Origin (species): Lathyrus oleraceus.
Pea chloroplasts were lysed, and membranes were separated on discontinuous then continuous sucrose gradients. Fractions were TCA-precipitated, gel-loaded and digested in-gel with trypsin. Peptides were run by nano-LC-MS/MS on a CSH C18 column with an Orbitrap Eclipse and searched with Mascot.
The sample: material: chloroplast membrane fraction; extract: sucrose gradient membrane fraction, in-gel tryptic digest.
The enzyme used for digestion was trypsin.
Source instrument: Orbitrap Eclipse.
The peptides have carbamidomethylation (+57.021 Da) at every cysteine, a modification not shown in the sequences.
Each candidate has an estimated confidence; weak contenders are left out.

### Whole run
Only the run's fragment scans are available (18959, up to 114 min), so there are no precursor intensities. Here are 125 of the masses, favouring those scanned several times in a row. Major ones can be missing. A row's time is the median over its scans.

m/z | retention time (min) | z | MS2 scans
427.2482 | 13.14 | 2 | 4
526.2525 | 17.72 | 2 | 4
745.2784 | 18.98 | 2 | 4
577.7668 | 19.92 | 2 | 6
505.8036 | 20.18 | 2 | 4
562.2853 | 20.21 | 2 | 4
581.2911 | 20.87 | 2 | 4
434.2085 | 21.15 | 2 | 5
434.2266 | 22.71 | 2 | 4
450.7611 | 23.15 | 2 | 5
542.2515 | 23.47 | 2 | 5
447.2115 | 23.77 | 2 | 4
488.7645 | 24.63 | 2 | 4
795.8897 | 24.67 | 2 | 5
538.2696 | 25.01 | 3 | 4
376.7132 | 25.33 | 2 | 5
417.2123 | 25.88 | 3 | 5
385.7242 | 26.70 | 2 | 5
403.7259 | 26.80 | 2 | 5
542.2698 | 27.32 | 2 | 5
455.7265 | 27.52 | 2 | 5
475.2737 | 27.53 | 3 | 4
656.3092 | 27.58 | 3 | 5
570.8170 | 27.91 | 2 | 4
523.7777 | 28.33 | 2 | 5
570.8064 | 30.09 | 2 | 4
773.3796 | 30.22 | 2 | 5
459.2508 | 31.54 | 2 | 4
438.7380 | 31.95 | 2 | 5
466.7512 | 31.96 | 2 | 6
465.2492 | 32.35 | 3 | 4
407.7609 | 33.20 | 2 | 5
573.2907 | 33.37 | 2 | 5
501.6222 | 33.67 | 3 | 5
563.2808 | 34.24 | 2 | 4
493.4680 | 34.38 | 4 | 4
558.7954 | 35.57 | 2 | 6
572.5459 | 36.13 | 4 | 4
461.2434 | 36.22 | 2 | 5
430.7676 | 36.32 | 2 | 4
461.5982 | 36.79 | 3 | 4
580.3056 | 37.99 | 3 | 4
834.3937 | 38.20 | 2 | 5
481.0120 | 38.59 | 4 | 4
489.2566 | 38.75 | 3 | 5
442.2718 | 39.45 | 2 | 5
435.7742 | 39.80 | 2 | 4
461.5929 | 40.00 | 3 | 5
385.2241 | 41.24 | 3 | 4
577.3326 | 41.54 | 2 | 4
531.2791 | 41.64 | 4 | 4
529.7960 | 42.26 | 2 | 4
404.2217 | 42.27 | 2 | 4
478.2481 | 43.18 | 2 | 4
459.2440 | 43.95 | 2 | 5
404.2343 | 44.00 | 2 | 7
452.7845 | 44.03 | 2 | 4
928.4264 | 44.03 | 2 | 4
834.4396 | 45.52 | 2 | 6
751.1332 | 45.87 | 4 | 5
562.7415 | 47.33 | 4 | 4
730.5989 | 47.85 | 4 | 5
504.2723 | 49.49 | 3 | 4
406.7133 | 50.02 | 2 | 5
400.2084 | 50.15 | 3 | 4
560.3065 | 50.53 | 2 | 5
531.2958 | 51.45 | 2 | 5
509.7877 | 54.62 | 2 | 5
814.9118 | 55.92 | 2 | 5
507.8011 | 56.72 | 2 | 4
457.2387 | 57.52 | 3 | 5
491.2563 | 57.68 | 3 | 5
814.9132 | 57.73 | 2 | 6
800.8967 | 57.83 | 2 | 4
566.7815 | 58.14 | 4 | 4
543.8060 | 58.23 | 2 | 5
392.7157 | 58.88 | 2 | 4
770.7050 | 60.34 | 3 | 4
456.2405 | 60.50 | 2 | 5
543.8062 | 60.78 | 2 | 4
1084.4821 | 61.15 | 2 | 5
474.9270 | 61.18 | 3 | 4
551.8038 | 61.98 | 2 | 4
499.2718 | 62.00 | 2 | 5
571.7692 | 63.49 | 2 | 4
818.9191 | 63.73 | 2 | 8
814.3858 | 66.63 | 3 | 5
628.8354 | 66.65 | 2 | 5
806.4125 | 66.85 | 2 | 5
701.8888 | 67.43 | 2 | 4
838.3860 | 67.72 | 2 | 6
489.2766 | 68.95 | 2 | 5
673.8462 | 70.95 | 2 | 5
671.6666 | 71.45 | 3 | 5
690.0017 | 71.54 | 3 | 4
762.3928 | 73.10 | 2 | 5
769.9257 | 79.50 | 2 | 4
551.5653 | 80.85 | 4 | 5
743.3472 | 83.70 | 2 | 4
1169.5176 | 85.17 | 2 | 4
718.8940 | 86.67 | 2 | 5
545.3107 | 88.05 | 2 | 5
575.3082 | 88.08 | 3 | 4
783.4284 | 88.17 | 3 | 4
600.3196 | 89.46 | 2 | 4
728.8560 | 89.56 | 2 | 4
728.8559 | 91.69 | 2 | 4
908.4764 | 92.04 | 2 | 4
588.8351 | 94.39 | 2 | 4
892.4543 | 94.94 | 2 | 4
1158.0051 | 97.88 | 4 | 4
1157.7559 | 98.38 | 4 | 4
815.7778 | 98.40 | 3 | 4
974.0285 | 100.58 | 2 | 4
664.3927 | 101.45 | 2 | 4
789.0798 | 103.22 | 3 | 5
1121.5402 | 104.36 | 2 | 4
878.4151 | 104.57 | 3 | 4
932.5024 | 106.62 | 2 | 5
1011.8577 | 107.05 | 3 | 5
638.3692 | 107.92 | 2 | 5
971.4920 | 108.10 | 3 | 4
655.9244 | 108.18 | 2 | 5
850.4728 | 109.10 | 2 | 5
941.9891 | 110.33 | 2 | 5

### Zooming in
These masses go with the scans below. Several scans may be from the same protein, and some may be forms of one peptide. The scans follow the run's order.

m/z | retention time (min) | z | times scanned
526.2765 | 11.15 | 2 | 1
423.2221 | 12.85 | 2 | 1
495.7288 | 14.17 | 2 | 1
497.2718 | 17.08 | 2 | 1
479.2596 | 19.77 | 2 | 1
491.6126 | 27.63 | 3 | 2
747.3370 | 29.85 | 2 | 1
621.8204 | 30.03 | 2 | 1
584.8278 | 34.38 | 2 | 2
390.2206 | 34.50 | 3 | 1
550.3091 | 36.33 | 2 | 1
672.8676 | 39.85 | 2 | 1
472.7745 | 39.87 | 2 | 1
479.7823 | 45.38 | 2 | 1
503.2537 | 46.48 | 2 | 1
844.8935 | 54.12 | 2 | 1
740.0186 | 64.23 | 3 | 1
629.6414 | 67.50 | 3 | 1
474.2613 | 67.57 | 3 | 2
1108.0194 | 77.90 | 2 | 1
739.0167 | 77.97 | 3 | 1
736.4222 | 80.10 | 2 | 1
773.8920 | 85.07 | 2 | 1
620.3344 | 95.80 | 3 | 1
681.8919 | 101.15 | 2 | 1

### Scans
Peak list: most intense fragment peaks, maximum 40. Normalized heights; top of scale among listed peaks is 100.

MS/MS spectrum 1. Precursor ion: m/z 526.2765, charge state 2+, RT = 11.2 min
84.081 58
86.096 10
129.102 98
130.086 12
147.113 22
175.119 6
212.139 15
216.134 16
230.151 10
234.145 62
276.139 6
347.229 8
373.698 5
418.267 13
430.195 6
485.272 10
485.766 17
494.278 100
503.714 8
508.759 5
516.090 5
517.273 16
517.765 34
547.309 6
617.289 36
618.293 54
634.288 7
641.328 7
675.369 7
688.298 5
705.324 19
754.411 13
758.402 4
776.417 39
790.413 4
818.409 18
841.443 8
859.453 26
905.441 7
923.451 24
What it could be:
1. KM[+15.9949]TQEAISK (prob. 99%)
Fragment ions: [(84.081, "immonium K-NH3"), (86.096, "immonium L/I"), (129.102, "y1-H2O"), (130.086, "y1-NH3"), (147.113, "y1"), (212.139, "b2-CH4SO"), (216.134, "y2-H2O"), (234.145, "y2"), (276.139, "b2"), (347.229, "y3"), (418.267, "y4"), (430.195, "int. TQEA"), (494.278, "parent-CH4SO++"), (517.273, "parent-H2O++"), (517.765, "parent-NH3++"), (547.309, "y5"), (634.288, "b5"), (641.328, "b6-CH4SO"), (675.369, "y6"), (688.298, "b6-NH3"), (705.324, "b6"), (754.411, "b7-CH4SO"), (758.402, "y7-H2O"), (776.417, "y7"), (790.413, "a7"), (818.409, "b7"), (841.443, "b8-CH4SO"), (859.453, "y8-CH4SO"), (905.441, "b8"), (923.451, "y8")]

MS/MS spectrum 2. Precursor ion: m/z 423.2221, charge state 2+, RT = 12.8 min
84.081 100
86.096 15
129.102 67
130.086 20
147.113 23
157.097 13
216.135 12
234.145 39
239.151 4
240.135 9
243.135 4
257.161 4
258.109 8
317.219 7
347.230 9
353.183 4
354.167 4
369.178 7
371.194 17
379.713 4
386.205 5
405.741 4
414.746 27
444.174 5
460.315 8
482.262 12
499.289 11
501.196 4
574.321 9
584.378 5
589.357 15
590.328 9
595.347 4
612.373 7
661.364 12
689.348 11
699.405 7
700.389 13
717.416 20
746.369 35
What it could be:
1. SPSPAATSK (prob. 99%)
Fragment ions: [(84.081, "immonium K-NH3"), (129.102, "y1-H2O"), (130.086, "y1-NH3"), (147.113, "y1"), (157.097, "a2"), (216.135, "y2-H2O"), (234.145, "y2"), (240.135, "int. PAA"), (353.183, "int. PSPA"), (369.178, "b4"), (371.194, "y8-NH3++"), (574.321, "y6")]

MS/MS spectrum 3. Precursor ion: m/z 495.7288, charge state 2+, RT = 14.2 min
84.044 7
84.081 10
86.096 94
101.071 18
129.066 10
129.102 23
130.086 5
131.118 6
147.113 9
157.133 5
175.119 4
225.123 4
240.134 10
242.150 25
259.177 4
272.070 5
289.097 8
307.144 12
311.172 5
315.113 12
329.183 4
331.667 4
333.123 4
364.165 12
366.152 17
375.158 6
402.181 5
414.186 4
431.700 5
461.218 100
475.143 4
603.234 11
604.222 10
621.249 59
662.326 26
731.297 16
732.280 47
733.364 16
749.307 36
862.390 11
What it could be:
1. GAIQCPGCK (prob. 99%)
Fragment ions: [(84.044, "immonium Q-NH3"), (84.081, "immonium K-NH3"), (86.096, "immonium L/I"), (101.071, "a2"), (129.066, "b2"), (129.102, "y1-H2O"), (130.086, "y1-NH3"), (147.113, "y1"), (242.150, "b3"), (289.097, "int. QC"), (307.144, "y2"), (315.113, "int. CPG"), (364.165, "y3"), (375.158, "y6++"), (402.181, "int. IQC"), (431.700, "y7++"), (461.218, "y4"), (475.143, "int. CPGC"), (604.222, "y5-NH3"), (621.249, "y5"), (732.280, "y6-NH3"), (749.307, "y6"), (862.390, "y7")]

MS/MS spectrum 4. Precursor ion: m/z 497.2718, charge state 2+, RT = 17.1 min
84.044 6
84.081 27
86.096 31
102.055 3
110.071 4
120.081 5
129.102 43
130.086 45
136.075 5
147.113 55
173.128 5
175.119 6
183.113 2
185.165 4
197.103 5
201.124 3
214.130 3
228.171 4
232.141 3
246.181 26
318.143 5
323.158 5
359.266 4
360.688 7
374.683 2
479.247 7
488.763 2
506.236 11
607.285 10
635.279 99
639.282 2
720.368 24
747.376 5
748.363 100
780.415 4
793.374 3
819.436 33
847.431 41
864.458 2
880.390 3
What it could be:
1. GRYEEIVK (prob. 99%)
Fragment ions: [(84.044, "immonium E-H2O"), (84.081, "immonium K-NH3"), (86.096, "immonium L/I"), (102.055, "immonium E"), (129.102, "y1-H2O"), (130.086, "y1-NH3"), (136.075, "immonium Y"), (147.113, "y1"), (197.103, "b2-NH3"), (214.130, "b2"), (228.171, "y2-H2O"), (246.181, "y2"), (318.143, "b5++"), (359.266, "y3"), (374.683, "b6++"), (488.763, "parent-NH3++"), (506.236, "b4"), (607.285, "a5"), (635.279, "b5"), (720.368, "a6"), (748.363, "b6"), (780.415, "y6"), (819.436, "a7"), (847.431, "b7")]

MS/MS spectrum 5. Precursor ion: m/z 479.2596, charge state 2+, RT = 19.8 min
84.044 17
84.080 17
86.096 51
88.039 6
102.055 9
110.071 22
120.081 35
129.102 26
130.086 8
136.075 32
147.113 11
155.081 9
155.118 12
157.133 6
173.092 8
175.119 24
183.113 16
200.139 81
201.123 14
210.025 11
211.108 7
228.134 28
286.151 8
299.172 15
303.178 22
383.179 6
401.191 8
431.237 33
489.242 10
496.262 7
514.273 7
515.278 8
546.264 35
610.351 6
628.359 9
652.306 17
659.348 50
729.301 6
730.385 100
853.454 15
What it could be:
1. NLAIDQQR (prob. 99%)
Fragment ions: [(84.044, "immonium Q-NH3"), (86.096, "immonium L/I"), (88.039, "immonium D"), (175.119, "y1"), (200.139, "a2"), (211.108, "b2-NH3"), (228.134, "b2"), (286.151, "y2-NH3"), (299.172, "b3"), (303.178, "y2"), (431.237, "y3"), (546.264, "y4"), (659.348, "y5"), (730.385, "y6")]

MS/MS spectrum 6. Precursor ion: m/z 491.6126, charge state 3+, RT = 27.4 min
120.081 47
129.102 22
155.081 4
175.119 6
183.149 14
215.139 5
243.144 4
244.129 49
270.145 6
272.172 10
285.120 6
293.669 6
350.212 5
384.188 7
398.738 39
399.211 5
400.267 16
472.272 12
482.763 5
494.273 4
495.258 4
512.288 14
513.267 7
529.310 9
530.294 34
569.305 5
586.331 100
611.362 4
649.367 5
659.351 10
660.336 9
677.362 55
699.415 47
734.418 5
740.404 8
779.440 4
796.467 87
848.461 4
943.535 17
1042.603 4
What it could be:
1. KNSTVFPLGEKPR (prob. 99%)
Fragment ions: [(120.081, "immonium F"), (175.119, "y1"), (243.144, "b2"), (272.172, "y2"), (293.669, "y5++"), (350.212, "y6++"), (398.738, "y7++"), (400.267, "y3"), (472.272, "y8++"), (512.288, "b5-H2O"), (513.267, "b5-NH3"), (529.310, "y4"), (530.294, "b5"), (569.305, "y5-NH3"), (586.331, "y5"), (649.367, "a6"), (659.351, "b6-H2O"), (660.336, "b6-NH3"), (677.362, "b6"), (699.415, "y6"), (779.440, "y7-NH3"), (796.467, "y7"), (943.535, "y8"), (1042.603, "y9")]

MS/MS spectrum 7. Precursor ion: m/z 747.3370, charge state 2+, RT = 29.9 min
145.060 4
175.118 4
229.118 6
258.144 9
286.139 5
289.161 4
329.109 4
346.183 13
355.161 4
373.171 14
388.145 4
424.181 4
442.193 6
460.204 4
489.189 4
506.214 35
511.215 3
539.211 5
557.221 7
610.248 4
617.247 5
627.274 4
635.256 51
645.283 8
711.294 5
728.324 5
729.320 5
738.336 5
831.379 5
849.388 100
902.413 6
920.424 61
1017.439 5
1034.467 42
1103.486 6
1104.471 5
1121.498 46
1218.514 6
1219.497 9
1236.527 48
What it could be:
1. SGIDSNATLECGGGR (prob. 99%)
Fragment ions: [(145.060, "b2"), (175.118, "y1"), (229.118, "int. ID"), (258.144, "b3"), (286.139, "int. GID"), (289.161, "y3"), (346.183, "y4"), (355.161, "b4-H2O"), (373.171, "b4"), (388.145, "int. DSNA"), (442.193, "b5-H2O"), (460.204, "b5"), (489.189, "y5-NH3"), (506.214, "y5"), (557.221, "b6-NH3"), (610.248, "y12-NH3++"), (617.247, "y6-H2O"), (627.274, "b7-H2O"), (635.256, "y6"), (645.283, "b7"), (728.324, "b8-H2O"), (738.336, "parent-H2O++"), (831.379, "y8-H2O"), (849.388, "y8"), (902.413, "y9-H2O"), (920.424, "y9"), (1017.439, "y10-NH3"), (1034.467, "y10"), (1103.486, "y11-H2O"), (1104.471, "y11-NH3"), (1121.498, "y11"), (1218.514, "y12-H2O"), (1219.497, "y12-NH3"), (1236.527, "y12")]

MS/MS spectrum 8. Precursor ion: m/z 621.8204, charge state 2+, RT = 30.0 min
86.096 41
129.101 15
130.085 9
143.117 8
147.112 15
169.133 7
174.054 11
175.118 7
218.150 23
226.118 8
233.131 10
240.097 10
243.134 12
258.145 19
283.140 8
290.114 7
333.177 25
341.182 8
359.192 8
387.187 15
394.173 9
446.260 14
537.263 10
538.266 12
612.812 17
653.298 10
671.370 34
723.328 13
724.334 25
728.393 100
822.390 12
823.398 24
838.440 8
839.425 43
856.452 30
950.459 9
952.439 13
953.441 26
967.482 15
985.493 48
What it could be:
1. SGIEQGPQIDAK (prob. 99%)
Fragment ions: [(86.096, "immonium L/I"), (129.101, "y1-H2O"), (130.085, "y1-NH3"), (147.112, "y1"), (218.150, "y2"), (226.118, "int. PQ"), (243.134, "int. IE"), (258.145, "b3"), (283.140, "int. QGP"), (333.177, "y3"), (359.192, "a4"), (387.187, "b4"), (446.260, "y4"), (612.812, "parent-H2O++"), (671.370, "y6"), (728.393, "y7"), (838.440, "y8-H2O"), (839.425, "y8-NH3"), (856.452, "y8"), (967.482, "y9-H2O"), (985.493, "y9")]

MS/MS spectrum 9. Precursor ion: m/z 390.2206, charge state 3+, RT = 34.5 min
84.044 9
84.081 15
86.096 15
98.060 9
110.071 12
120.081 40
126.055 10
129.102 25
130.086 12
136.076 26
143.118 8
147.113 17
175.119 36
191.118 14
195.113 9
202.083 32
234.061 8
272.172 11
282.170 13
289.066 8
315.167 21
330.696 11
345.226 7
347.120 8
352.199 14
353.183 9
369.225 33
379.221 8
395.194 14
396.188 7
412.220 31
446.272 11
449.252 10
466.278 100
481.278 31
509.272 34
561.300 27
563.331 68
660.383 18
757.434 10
What it could be:
1. SNLPPPPPPPR (prob. 99%)
Fragment ions: [(86.096, "immonium L/I"), (175.119, "y1"), (195.113, "int. PP"), (202.083, "b2"), (272.172, "y2"), (282.170, "y5++"), (315.167, "b3"), (330.696, "y6++"), (352.199, "y3-NH3"), (369.225, "y3"), (379.221, "y7++"), (395.194, "b4-NH3"), (412.220, "b4"), (449.252, "y4-NH3"), (466.278, "y4"), (481.278, "a5"), (509.272, "b5"), (563.331, "y5"), (660.383, "y6"), (757.434, "y7")]

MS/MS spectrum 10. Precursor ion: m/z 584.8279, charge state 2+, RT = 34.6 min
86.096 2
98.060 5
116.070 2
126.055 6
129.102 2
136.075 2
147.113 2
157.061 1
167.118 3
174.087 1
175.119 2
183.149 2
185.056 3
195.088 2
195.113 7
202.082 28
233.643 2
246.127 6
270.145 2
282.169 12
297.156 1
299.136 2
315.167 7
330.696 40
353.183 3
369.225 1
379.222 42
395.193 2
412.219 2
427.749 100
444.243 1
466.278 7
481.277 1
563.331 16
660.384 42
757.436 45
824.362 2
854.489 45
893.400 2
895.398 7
The same neutral mass as scan 9, in a different charge state and at about the same time. Recurring here: that scan's y3, y4, y5, y5++, y6, y6++, y7 and y7++.
What it could be:
1. SNLPPPPPPPR (prob. 99%)
Fragment ions: [(86.096, "immonium L/I"), (167.118, "int. PP-CO"), (174.087, "a2"), (175.119, "y1"), (185.056, "b2-NH3"), (195.113, "int. PP"), (202.082, "b2"), (282.169, "y5++"), (297.156, "b3-H2O"), (315.167, "b3"), (330.696, "y6++"), (369.225, "y3"), (379.222, "y7++"), (395.193, "b4-NH3"), (412.219, "b4"), (427.749, "y8++"), (466.278, "y4"), (563.331, "y5"), (660.384, "y6"), (757.436, "y7"), (854.489, "y8")]

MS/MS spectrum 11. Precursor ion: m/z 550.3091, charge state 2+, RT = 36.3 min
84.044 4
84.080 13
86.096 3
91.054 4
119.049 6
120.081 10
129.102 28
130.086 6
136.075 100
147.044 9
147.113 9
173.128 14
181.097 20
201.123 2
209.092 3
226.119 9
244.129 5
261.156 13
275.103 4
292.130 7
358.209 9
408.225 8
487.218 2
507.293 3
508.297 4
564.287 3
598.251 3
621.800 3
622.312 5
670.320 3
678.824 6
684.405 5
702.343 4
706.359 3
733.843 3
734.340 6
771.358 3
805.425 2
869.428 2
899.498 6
What it could be:
1. SLSQLNVPNK (prob. 99%)
Fragment ions: [(84.044, "immonium Q-NH3"), (84.080, "immonium K-NH3"), (86.096, "immonium L/I"), (129.102, "y1-H2O"), (130.086, "y1-NH3"), (147.113, "y1"), (173.128, "a2"), (201.123, "b2"), (244.129, "y2-NH3"), (261.156, "y2"), (358.209, "y3"), (684.405, "y6"), (899.498, "y8")]

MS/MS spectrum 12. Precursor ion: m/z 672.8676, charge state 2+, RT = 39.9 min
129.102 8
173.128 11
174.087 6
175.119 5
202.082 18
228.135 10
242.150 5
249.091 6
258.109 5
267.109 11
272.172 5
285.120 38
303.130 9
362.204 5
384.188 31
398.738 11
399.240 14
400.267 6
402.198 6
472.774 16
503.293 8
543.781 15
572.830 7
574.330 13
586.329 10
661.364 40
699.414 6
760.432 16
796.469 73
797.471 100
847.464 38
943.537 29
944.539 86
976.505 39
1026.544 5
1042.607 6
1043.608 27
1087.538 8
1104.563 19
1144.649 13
Against scan 6, this peptide measures about 128.10 Da lighter. Shared peaks include scan 6's y2, y3, y5, y6, y7, y7++, y8 and y9. Moved by the same mass: scan 6's b5 to 402.198 (b4 here).
What it could be:
1. NSTVFPLGEKPR (prob. 99%)
Fragment ions: [(174.087, "a2"), (175.119, "y1"), (202.082, "b2"), (272.172, "y2"), (285.120, "b3-H2O"), (303.130, "b3"), (384.188, "b4-H2O"), (398.738, "y7++"), (400.267, "y3"), (402.198, "b4"), (586.329, "y5"), (699.414, "y6"), (796.469, "y7"), (943.537, "y8"), (1042.607, "y9")]
Looks chimeric with: AAVQESVSATLNR (2+), giving b3 242.150, y4 503.293, y5 574.330, y6 661.364, y7 760.432, y8 847.464, y9 976.505, y10 1104.563

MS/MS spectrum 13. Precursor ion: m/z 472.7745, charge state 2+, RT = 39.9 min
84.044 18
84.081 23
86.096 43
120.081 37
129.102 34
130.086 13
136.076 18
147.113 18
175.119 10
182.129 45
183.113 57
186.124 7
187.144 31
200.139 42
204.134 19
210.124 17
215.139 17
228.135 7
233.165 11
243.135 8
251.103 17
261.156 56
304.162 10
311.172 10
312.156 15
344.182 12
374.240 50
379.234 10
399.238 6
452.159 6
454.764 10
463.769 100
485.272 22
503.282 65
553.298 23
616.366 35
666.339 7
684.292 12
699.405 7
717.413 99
What it could be:
1. QVTLELGGK (prob. 99%)
Fragment ions: [(84.044, "immonium E-H2O"), (84.081, "immonium K-NH3"), (86.096, "immonium L/I"), (129.102, "y1-H2O"), (130.086, "y1-NH3"), (147.113, "y1"), (186.124, "y2-H2O"), (187.144, "int. TL-CO"), (200.139, "a2"), (204.134, "y2"), (210.124, "b2-H2O"), (215.139, "int. TL"), (228.135, "b2"), (243.135, "int. LE"), (261.156, "y3"), (311.172, "b3-H2O"), (312.156, "b3-NH3"), (344.182, "int. TLE"), (374.240, "y4"), (463.769, "parent-H2O++"), (485.272, "y5-H2O"), (503.282, "y5"), (553.298, "b5-H2O"), (616.366, "y6"), (699.405, "y7-H2O"), (717.413, "y7")]

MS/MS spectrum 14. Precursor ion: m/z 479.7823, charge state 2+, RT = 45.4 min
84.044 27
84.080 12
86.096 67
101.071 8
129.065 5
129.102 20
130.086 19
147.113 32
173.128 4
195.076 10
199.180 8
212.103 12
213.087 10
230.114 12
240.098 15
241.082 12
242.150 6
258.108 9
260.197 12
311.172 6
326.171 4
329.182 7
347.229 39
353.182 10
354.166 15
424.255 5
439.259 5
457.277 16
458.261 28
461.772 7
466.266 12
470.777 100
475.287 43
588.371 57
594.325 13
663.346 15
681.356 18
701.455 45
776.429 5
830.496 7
What it could be:
1. QELLQSLK (prob. 99%)
Fragment ions: [(84.044, "immonium E-H2O"), (84.080, "immonium K-NH3"), (86.096, "immonium L/I"), (101.071, "a1"), (129.102, "y1-H2O"), (130.086, "y1-NH3"), (147.113, "y1"), (230.114, "a2"), (240.098, "b2-H2O"), (241.082, "b2-NH3"), (242.150, "int. LQ"), (258.108, "b2"), (260.197, "y2"), (311.172, "int. LQS-H2O"), (329.182, "int. LQS"), (347.229, "y3"), (353.182, "b3-H2O"), (354.166, "b3-NH3"), (457.277, "y4-H2O"), (458.261, "y4-NH3"), (466.266, "b4-H2O"), (470.777, "parent-H2O++"), (475.287, "y4"), (588.371, "y5"), (594.325, "b5-H2O"), (681.356, "b6-H2O"), (701.455, "y6"), (830.496, "y7")]

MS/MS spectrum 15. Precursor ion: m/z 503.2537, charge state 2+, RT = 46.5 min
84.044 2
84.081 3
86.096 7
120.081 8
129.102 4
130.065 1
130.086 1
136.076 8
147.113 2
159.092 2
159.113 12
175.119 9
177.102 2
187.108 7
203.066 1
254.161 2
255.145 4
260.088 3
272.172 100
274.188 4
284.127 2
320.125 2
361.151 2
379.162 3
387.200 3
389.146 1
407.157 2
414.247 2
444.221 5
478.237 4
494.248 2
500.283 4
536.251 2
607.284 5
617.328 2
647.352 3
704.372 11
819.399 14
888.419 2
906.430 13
What it could be:
1. QDLLM[+15.9949]DVR (prob. 60%)
2. another sequence or form (prob. 40%)
Fragment ions: [(84.044, "immonium Q-NH3"), (86.096, "immonium L/I"), (175.119, "y1"), (274.188, "y2"), (494.248, "parent-H2O++"), (536.251, "y4")]

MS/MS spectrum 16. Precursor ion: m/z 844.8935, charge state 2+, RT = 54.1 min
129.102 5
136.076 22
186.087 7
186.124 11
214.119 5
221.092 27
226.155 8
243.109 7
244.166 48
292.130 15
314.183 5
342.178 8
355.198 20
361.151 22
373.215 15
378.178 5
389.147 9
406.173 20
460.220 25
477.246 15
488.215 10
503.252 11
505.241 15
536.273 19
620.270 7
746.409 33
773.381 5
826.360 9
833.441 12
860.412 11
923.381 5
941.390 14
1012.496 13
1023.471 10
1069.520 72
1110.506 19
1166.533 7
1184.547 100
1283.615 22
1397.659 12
What it could be:
1. GFSSSLSYSTSPDPTR (prob. 90%)
Fragment ions: [(136.076, "immonium Y"), (292.130, "b3"), (361.151, "b4-H2O"), (773.381, "y7"), (860.412, "y8"), (1023.471, "y9"), (1110.506, "y10"), (1397.659, "y13")]

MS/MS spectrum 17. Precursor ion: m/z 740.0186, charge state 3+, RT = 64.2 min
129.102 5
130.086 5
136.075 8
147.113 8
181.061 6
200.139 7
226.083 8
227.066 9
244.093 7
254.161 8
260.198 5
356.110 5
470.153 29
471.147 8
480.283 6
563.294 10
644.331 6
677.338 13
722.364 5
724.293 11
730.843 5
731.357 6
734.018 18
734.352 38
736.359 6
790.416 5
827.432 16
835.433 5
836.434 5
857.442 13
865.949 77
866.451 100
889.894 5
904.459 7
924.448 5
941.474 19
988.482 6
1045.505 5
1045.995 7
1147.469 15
What it could be:
1. QDEDPRPPDNLNSPYGYLK (prob. 90%)
Fragment ions: [(129.102, "y1-H2O"), (130.086, "y1-NH3"), (136.075, "immonium Y"), (147.113, "y1"), (226.083, "b2-H2O"), (227.066, "b2-NH3"), (244.093, "b2"), (254.161, "int. PR"), (260.198, "y2"), (356.110, "b3-NH3"), (470.153, "b4-H2O"), (480.283, "y4"), (563.294, "int. PRPPD"), (677.338, "int. PRPPDN"), (724.293, "b6-NH3"), (734.018, "parent-H2O+++"), (734.352, "parent-NH3+++"), (827.432, "y7"), (857.442, "y15-NH3++"), (865.949, "y15++"), (866.451, "y15++ isotope"), (889.894, "b16-NH3++"), (924.448, "y8-NH3"), (941.474, "y8"), (1045.505, "y18++"), (1147.469, "b10-NH3")]

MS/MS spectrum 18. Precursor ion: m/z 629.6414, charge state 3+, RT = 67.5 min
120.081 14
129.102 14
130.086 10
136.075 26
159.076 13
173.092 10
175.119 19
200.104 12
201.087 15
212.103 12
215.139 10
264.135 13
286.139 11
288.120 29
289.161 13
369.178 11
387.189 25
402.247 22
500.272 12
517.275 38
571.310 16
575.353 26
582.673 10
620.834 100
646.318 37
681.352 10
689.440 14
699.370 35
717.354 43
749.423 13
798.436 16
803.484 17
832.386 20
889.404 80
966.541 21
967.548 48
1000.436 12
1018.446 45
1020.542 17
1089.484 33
What it could be:
1. TGEVIAQVAEGDAEDINR (prob. 99%)
Fragment ions: [(159.076, "b2"), (173.092, "int. AE-CO"), (175.119, "y1"), (200.104, "int. AQ"), (201.087, "int. AE"), (286.139, "int. GEV"), (288.120, "b3"), (289.161, "y2"), (369.178, "b4-H2O"), (387.189, "b4"), (402.247, "y3"), (500.272, "b5"), (517.275, "y4"), (571.310, "b6"), (646.318, "y5"), (681.352, "b7-H2O"), (699.370, "b7"), (717.354, "y6"), (798.436, "b8"), (832.386, "y7"), (889.404, "y8"), (1000.436, "y9-H2O"), (1018.446, "y9"), (1089.484, "y10")]

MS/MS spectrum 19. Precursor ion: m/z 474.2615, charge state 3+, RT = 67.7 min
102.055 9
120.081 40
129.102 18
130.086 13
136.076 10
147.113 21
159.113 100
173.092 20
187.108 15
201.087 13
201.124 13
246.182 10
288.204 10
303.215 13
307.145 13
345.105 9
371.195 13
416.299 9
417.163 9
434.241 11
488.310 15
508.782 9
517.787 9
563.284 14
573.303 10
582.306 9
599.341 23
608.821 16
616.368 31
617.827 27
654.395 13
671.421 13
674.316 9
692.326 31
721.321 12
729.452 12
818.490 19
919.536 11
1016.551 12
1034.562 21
What it could be:
1. KFSAEEIQELVK (prob. 99%)
Fragment ions: [(102.055, "immonium E"), (120.081, "immonium F"), (129.102, "y1-H2O"), (130.086, "y1-NH3"), (147.113, "y1"), (246.182, "y2"), (371.195, "int. EIQ"), (417.163, "int. SAEE"), (434.241, "b4"), (488.310, "y4"), (563.284, "b5"), (573.303, "y10++"), (599.341, "y5-NH3"), (616.368, "y5"), (674.316, "b6-H2O"), (692.326, "b6"), (729.452, "y6")]

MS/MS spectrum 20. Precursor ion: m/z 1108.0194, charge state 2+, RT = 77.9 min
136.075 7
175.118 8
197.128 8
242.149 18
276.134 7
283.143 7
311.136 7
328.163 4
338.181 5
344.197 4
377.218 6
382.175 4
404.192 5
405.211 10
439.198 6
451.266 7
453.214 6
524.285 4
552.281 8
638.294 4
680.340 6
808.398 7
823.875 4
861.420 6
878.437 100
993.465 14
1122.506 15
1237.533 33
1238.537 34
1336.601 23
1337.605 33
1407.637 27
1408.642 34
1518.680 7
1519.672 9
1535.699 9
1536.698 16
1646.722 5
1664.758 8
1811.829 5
What it could be:
1. AAVYFQQAVDEDPSNELYR (prob. 99%)
Fragment ions: [(136.075, "immonium Y"), (175.118, "y1"), (242.149, "b3"), (276.134, "int. FQ"), (283.143, "int. YF-CO"), (311.136, "int. YF"), (328.163, "int. QQA"), (338.181, "y2"), (377.218, "a4"), (404.192, "int. FQQ"), (405.211, "b4"), (439.198, "int. YFQ"), (451.266, "y3"), (524.285, "a5"), (552.281, "b5"), (680.340, "b6"), (808.398, "b7"), (823.875, "y14-NH3++"), (861.420, "b8-H2O"), (878.437, "y7"), (993.465, "y8"), (1122.506, "y9"), (1237.533, "y10"), (1238.537, "y10 isotope"), (1336.601, "y11"), (1337.605, "b12"), (1407.637, "y12"), (1408.642, "y12 isotope"), (1518.680, "y13-NH3"), (1519.672, "y13-NH3 isotope"), (1535.699, "y13"), (1536.698, "y13 isotope"), (1646.722, "y14-NH3")]

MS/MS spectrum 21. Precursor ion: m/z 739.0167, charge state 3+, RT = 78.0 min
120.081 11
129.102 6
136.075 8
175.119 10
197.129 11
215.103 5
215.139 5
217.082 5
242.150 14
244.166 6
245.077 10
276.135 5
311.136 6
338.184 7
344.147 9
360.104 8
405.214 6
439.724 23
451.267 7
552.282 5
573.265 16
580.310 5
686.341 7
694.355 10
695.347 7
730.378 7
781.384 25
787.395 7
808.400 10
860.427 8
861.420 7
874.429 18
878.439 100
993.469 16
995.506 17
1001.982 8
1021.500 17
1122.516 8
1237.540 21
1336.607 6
Same neutral mass as scan 20, in a different charge state and at about the same time. Shared peaks include scan 20's y1, y2, y3, y7, y8, y9, y10 and y11.
What it could be:
1. AAVYFQQAVDEDPSNELYR (prob. 99%)
Fragment ions: [(120.081, "immonium F"), (136.075, "immonium Y"), (175.119, "y1"), (215.103, "int. VD"), (217.082, "int. DE-CO"), (242.150, "b3"), (245.077, "int. DE"), (276.135, "int. FQ"), (338.184, "y2"), (344.147, "int. VDE"), (360.104, "int. DED"), (405.214, "b4"), (439.724, "y7++"), (451.267, "y3"), (552.282, "b5"), (580.310, "y4"), (694.355, "y5"), (781.384, "y6"), (808.400, "b7"), (860.427, "y7-H2O"), (861.420, "b8-H2O"), (878.439, "y7"), (993.469, "y8"), (1122.516, "y9"), (1237.540, "y10"), (1336.607, "y11")]

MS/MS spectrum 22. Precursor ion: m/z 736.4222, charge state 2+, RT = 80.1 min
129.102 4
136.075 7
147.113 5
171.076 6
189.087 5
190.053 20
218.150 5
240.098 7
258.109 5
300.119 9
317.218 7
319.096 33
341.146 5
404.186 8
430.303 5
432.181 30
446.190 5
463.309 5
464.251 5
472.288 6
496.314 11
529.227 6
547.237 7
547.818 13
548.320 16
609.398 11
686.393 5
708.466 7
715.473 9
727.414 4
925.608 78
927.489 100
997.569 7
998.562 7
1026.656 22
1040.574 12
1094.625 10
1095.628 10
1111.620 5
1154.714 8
What it could be:
1. TSEQTPLTALIVAK (prob. 99%)
Fragment ions: [(129.102, "y1-H2O"), (147.113, "y1"), (171.076, "b2-H2O"), (189.087, "b2"), (218.150, "y2"), (300.119, "b3-H2O"), (317.218, "y3"), (430.303, "y4"), (446.190, "b4"), (463.309, "y9++"), (496.314, "int. PLTAL"), (529.227, "b5-H2O"), (547.237, "b5"), (609.398, "int. PLTALI"), (715.473, "y7"), (727.414, "parent-H2O++"), (925.608, "y9"), (1026.656, "y10"), (1154.714, "y11")]

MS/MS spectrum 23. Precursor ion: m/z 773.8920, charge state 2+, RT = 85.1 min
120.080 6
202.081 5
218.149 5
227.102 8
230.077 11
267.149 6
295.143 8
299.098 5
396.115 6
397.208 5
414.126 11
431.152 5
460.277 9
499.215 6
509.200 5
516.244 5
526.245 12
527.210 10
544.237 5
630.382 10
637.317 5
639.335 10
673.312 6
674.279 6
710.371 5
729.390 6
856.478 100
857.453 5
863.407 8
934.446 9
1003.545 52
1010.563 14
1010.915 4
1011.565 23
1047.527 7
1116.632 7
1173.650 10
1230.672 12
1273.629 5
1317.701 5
What it could be:
1. DNSGGLFPEGIEIAK (prob. 99%)
Fragment ions: [(120.080, "immonium F"), (202.081, "a2"), (218.149, "y2"), (227.102, "int. PE"), (230.077, "b2"), (299.098, "b3-H2O"), (397.208, "int. PEGI"), (414.126, "b5-NH3"), (431.152, "b5"), (460.277, "y4"), (516.244, "a6"), (527.210, "b6-NH3"), (544.237, "b6"), (630.382, "y6"), (639.335, "int. PEGIEI"), (674.279, "b7-NH3"), (856.478, "y8"), (1003.545, "y9"), (1116.632, "y10"), (1173.650, "y11"), (1230.672, "y12"), (1317.701, "y13")]

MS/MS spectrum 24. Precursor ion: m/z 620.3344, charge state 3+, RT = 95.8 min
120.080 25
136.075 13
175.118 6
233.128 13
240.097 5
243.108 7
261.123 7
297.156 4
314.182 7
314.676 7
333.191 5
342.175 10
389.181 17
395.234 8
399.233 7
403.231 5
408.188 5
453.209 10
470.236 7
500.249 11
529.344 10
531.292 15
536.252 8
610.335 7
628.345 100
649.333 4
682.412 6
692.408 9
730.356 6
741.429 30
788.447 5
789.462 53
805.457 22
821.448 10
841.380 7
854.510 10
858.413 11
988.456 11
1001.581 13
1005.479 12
What it could be:
1. AGNVQPYQFILPPTWK (prob. 99%)
Fragment ions: [(120.080, "immonium F"), (136.075, "immonium Y"), (233.128, "int. PY-CO"), (243.108, "b3"), (261.123, "int. PY"), (314.182, "a4"), (314.676, "y5++"), (333.191, "y2"), (342.175, "b4"), (389.181, "int. QPY"), (453.209, "b5-NH3"), (470.236, "b5"), (531.292, "y4"), (536.252, "int. PYQF"), (610.335, "y5-H2O"), (628.345, "y5"), (649.333, "int. PYQFI"), (730.356, "b7"), (741.429, "y6"), (841.380, "b8-NH3"), (854.510, "y7"), (858.413, "b8"), (988.456, "b9-NH3"), (1001.581, "y8"), (1005.479, "b9")]

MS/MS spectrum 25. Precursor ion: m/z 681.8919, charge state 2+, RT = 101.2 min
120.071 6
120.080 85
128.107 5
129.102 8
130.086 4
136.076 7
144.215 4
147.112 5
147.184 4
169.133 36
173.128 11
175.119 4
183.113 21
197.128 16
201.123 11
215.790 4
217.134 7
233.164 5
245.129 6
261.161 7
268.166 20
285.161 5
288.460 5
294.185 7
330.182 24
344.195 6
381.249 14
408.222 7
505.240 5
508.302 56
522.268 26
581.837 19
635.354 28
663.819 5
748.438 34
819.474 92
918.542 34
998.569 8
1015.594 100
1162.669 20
What it could be:
1. VTFPVALLNNFK (prob. 99%)
Fragment ions: [(120.080, "immonium F"), (129.102, "y1-H2O"), (130.086, "y1-NH3"), (147.112, "y1"), (169.133, "int. PV-CO"), (173.128, "a2"), (183.113, "b2-H2O"), (197.128, "int. PV"), (201.123, "b2"), (217.134, "int. FP-CO"), (245.129, "int. FP"), (268.166, "int. PVA"), (294.185, "y2"), (330.182, "b3-H2O"), (344.195, "int. FPV"), (381.249, "int. PVAL"), (408.222, "y3"), (505.240, "y4-NH3"), (508.302, "y9++"), (522.268, "y4"), (581.837, "y10++"), (635.354, "y5"), (748.438, "y6"), (819.474, "y7"), (918.542, "y8"), (998.569, "y9-NH3"), (1015.594, "y9"), (1162.669, "y10")]

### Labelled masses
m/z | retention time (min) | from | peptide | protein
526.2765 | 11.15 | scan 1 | KM[+15.9949]TQEAISK | Mitochondrial import receptor subunit tom20 (A0A9D5GWG0)
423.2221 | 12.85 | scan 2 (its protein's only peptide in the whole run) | SPSPAATSK | Uncharacterized protein (A0A9D5APP7) (rests on one peptide)
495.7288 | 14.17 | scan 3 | GAIQCPGCK | Uncharacterized protein (A0A9D4VX10)
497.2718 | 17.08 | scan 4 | GRYEEIVK | Elongation factor 1-alpha (Q41011)
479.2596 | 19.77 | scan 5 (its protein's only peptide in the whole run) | NLAIDQQR | Vesicle-associated protein 1-2 (A0A9D5B032) (rests on one peptide)
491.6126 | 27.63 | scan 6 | KNSTVFPLGEKPR | Uncharacterized protein (A0A9D4WZ95)
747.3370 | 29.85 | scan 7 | SGIDSNATLECGGGR | aldehyde dehydrogenase (NAD(+)) (A0A9D4XAY2)
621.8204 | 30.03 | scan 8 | SGIEQGPQIDAK | a variant or close relative of aldehyde dehydrogenase (NAD(+)) (A0A9D4XAY2)
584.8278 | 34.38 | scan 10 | SNLPPPPPPPR | Mitochondrial import receptor subunit tom20 (A0A9D5GWG0)
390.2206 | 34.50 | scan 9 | SNLPPPPPPPR | Mitochondrial import receptor subunit tom20 (A0A9D5GWG0)
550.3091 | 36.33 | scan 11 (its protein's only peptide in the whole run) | SLSQLNVPNK | Phospholipase A1 (A0A9D4VPA0) (rests on one peptide)
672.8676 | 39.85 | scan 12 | NSTVFPLGEKPR | Uncharacterized protein (A0A9D4WZ95)
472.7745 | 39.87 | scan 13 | QVTLELGGK | aldehyde dehydrogenase (NAD(+)) (A0A9D4XAY2)
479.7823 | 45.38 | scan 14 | QELLQSLK | ATPA
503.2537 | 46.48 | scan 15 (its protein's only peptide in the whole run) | QDLLM[+15.9949]DVR (uncertain) | ARC6 IMS domain-containing protein (A0A9D5BK14), if the peptide is right (rests on one peptide)
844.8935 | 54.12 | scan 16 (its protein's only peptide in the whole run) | GFSSSLSYSTSPDPTR | DUF7734 domain-containing protein (A0A9D5A471) (rests on one peptide)
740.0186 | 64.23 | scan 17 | QDEDPRPPDNLNSPYGYLK | Photosynthetic NDH subunit of subcomplex B 1 (A0A9D4VZ51)
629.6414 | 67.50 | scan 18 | TGEVIAQVAEGDAEDINR | aldehyde dehydrogenase (NAD(+)) (A0A9D4XAY2)
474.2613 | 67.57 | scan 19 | KFSAEEIQELVK | Thioredoxin domain-containing protein (A0A9D4WYK3)
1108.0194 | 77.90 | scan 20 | AAVYFQQAVDEDPSNELYR | Mitochondrial import receptor subunit tom20 (A0A9D5GWG0)
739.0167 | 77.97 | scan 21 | AAVYFQQAVDEDPSNELYR | Mitochondrial import receptor subunit tom20 (A0A9D5GWG0)
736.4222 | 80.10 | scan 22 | TSEQTPLTALIVAK | aldehyde dehydrogenase (NAD(+)) (A0A9D4XAY2)
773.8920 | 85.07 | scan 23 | DNSGGLFPEGIEIAK | C-terminal processing peptidase (A0A9D4WAS5)
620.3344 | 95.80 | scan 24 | AGNVQPYQFILPPTWK | PsbP domain-containing protein 6 (A0A9D4XYQ7)
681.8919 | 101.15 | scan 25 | VTFPVALLNNFK | Ycf20-like protein (A0A9D5AES0)

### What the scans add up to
- Scans 1, 9, 10, 20 and 21: 3 peptides of Mitochondrial import receptor subunit tom20 (KIW84_012257, A0A9D5GWG0). These scans cover residues 56-64, 106-124 and 195-205 of its 205 residues.
- Scans 6 and 12: 2 peptides of Uncharacterized protein (KIW84_055685, A0A9D4WZ95). These scans cover residues 56-68 of its 195 residues.
- Scans 7, 8, 13, 18 and 22: 5 peptides of aldehyde dehydrogenase (NAD(+)) (KIW84_041810, A0A9D4XAY2) or of its close relatives.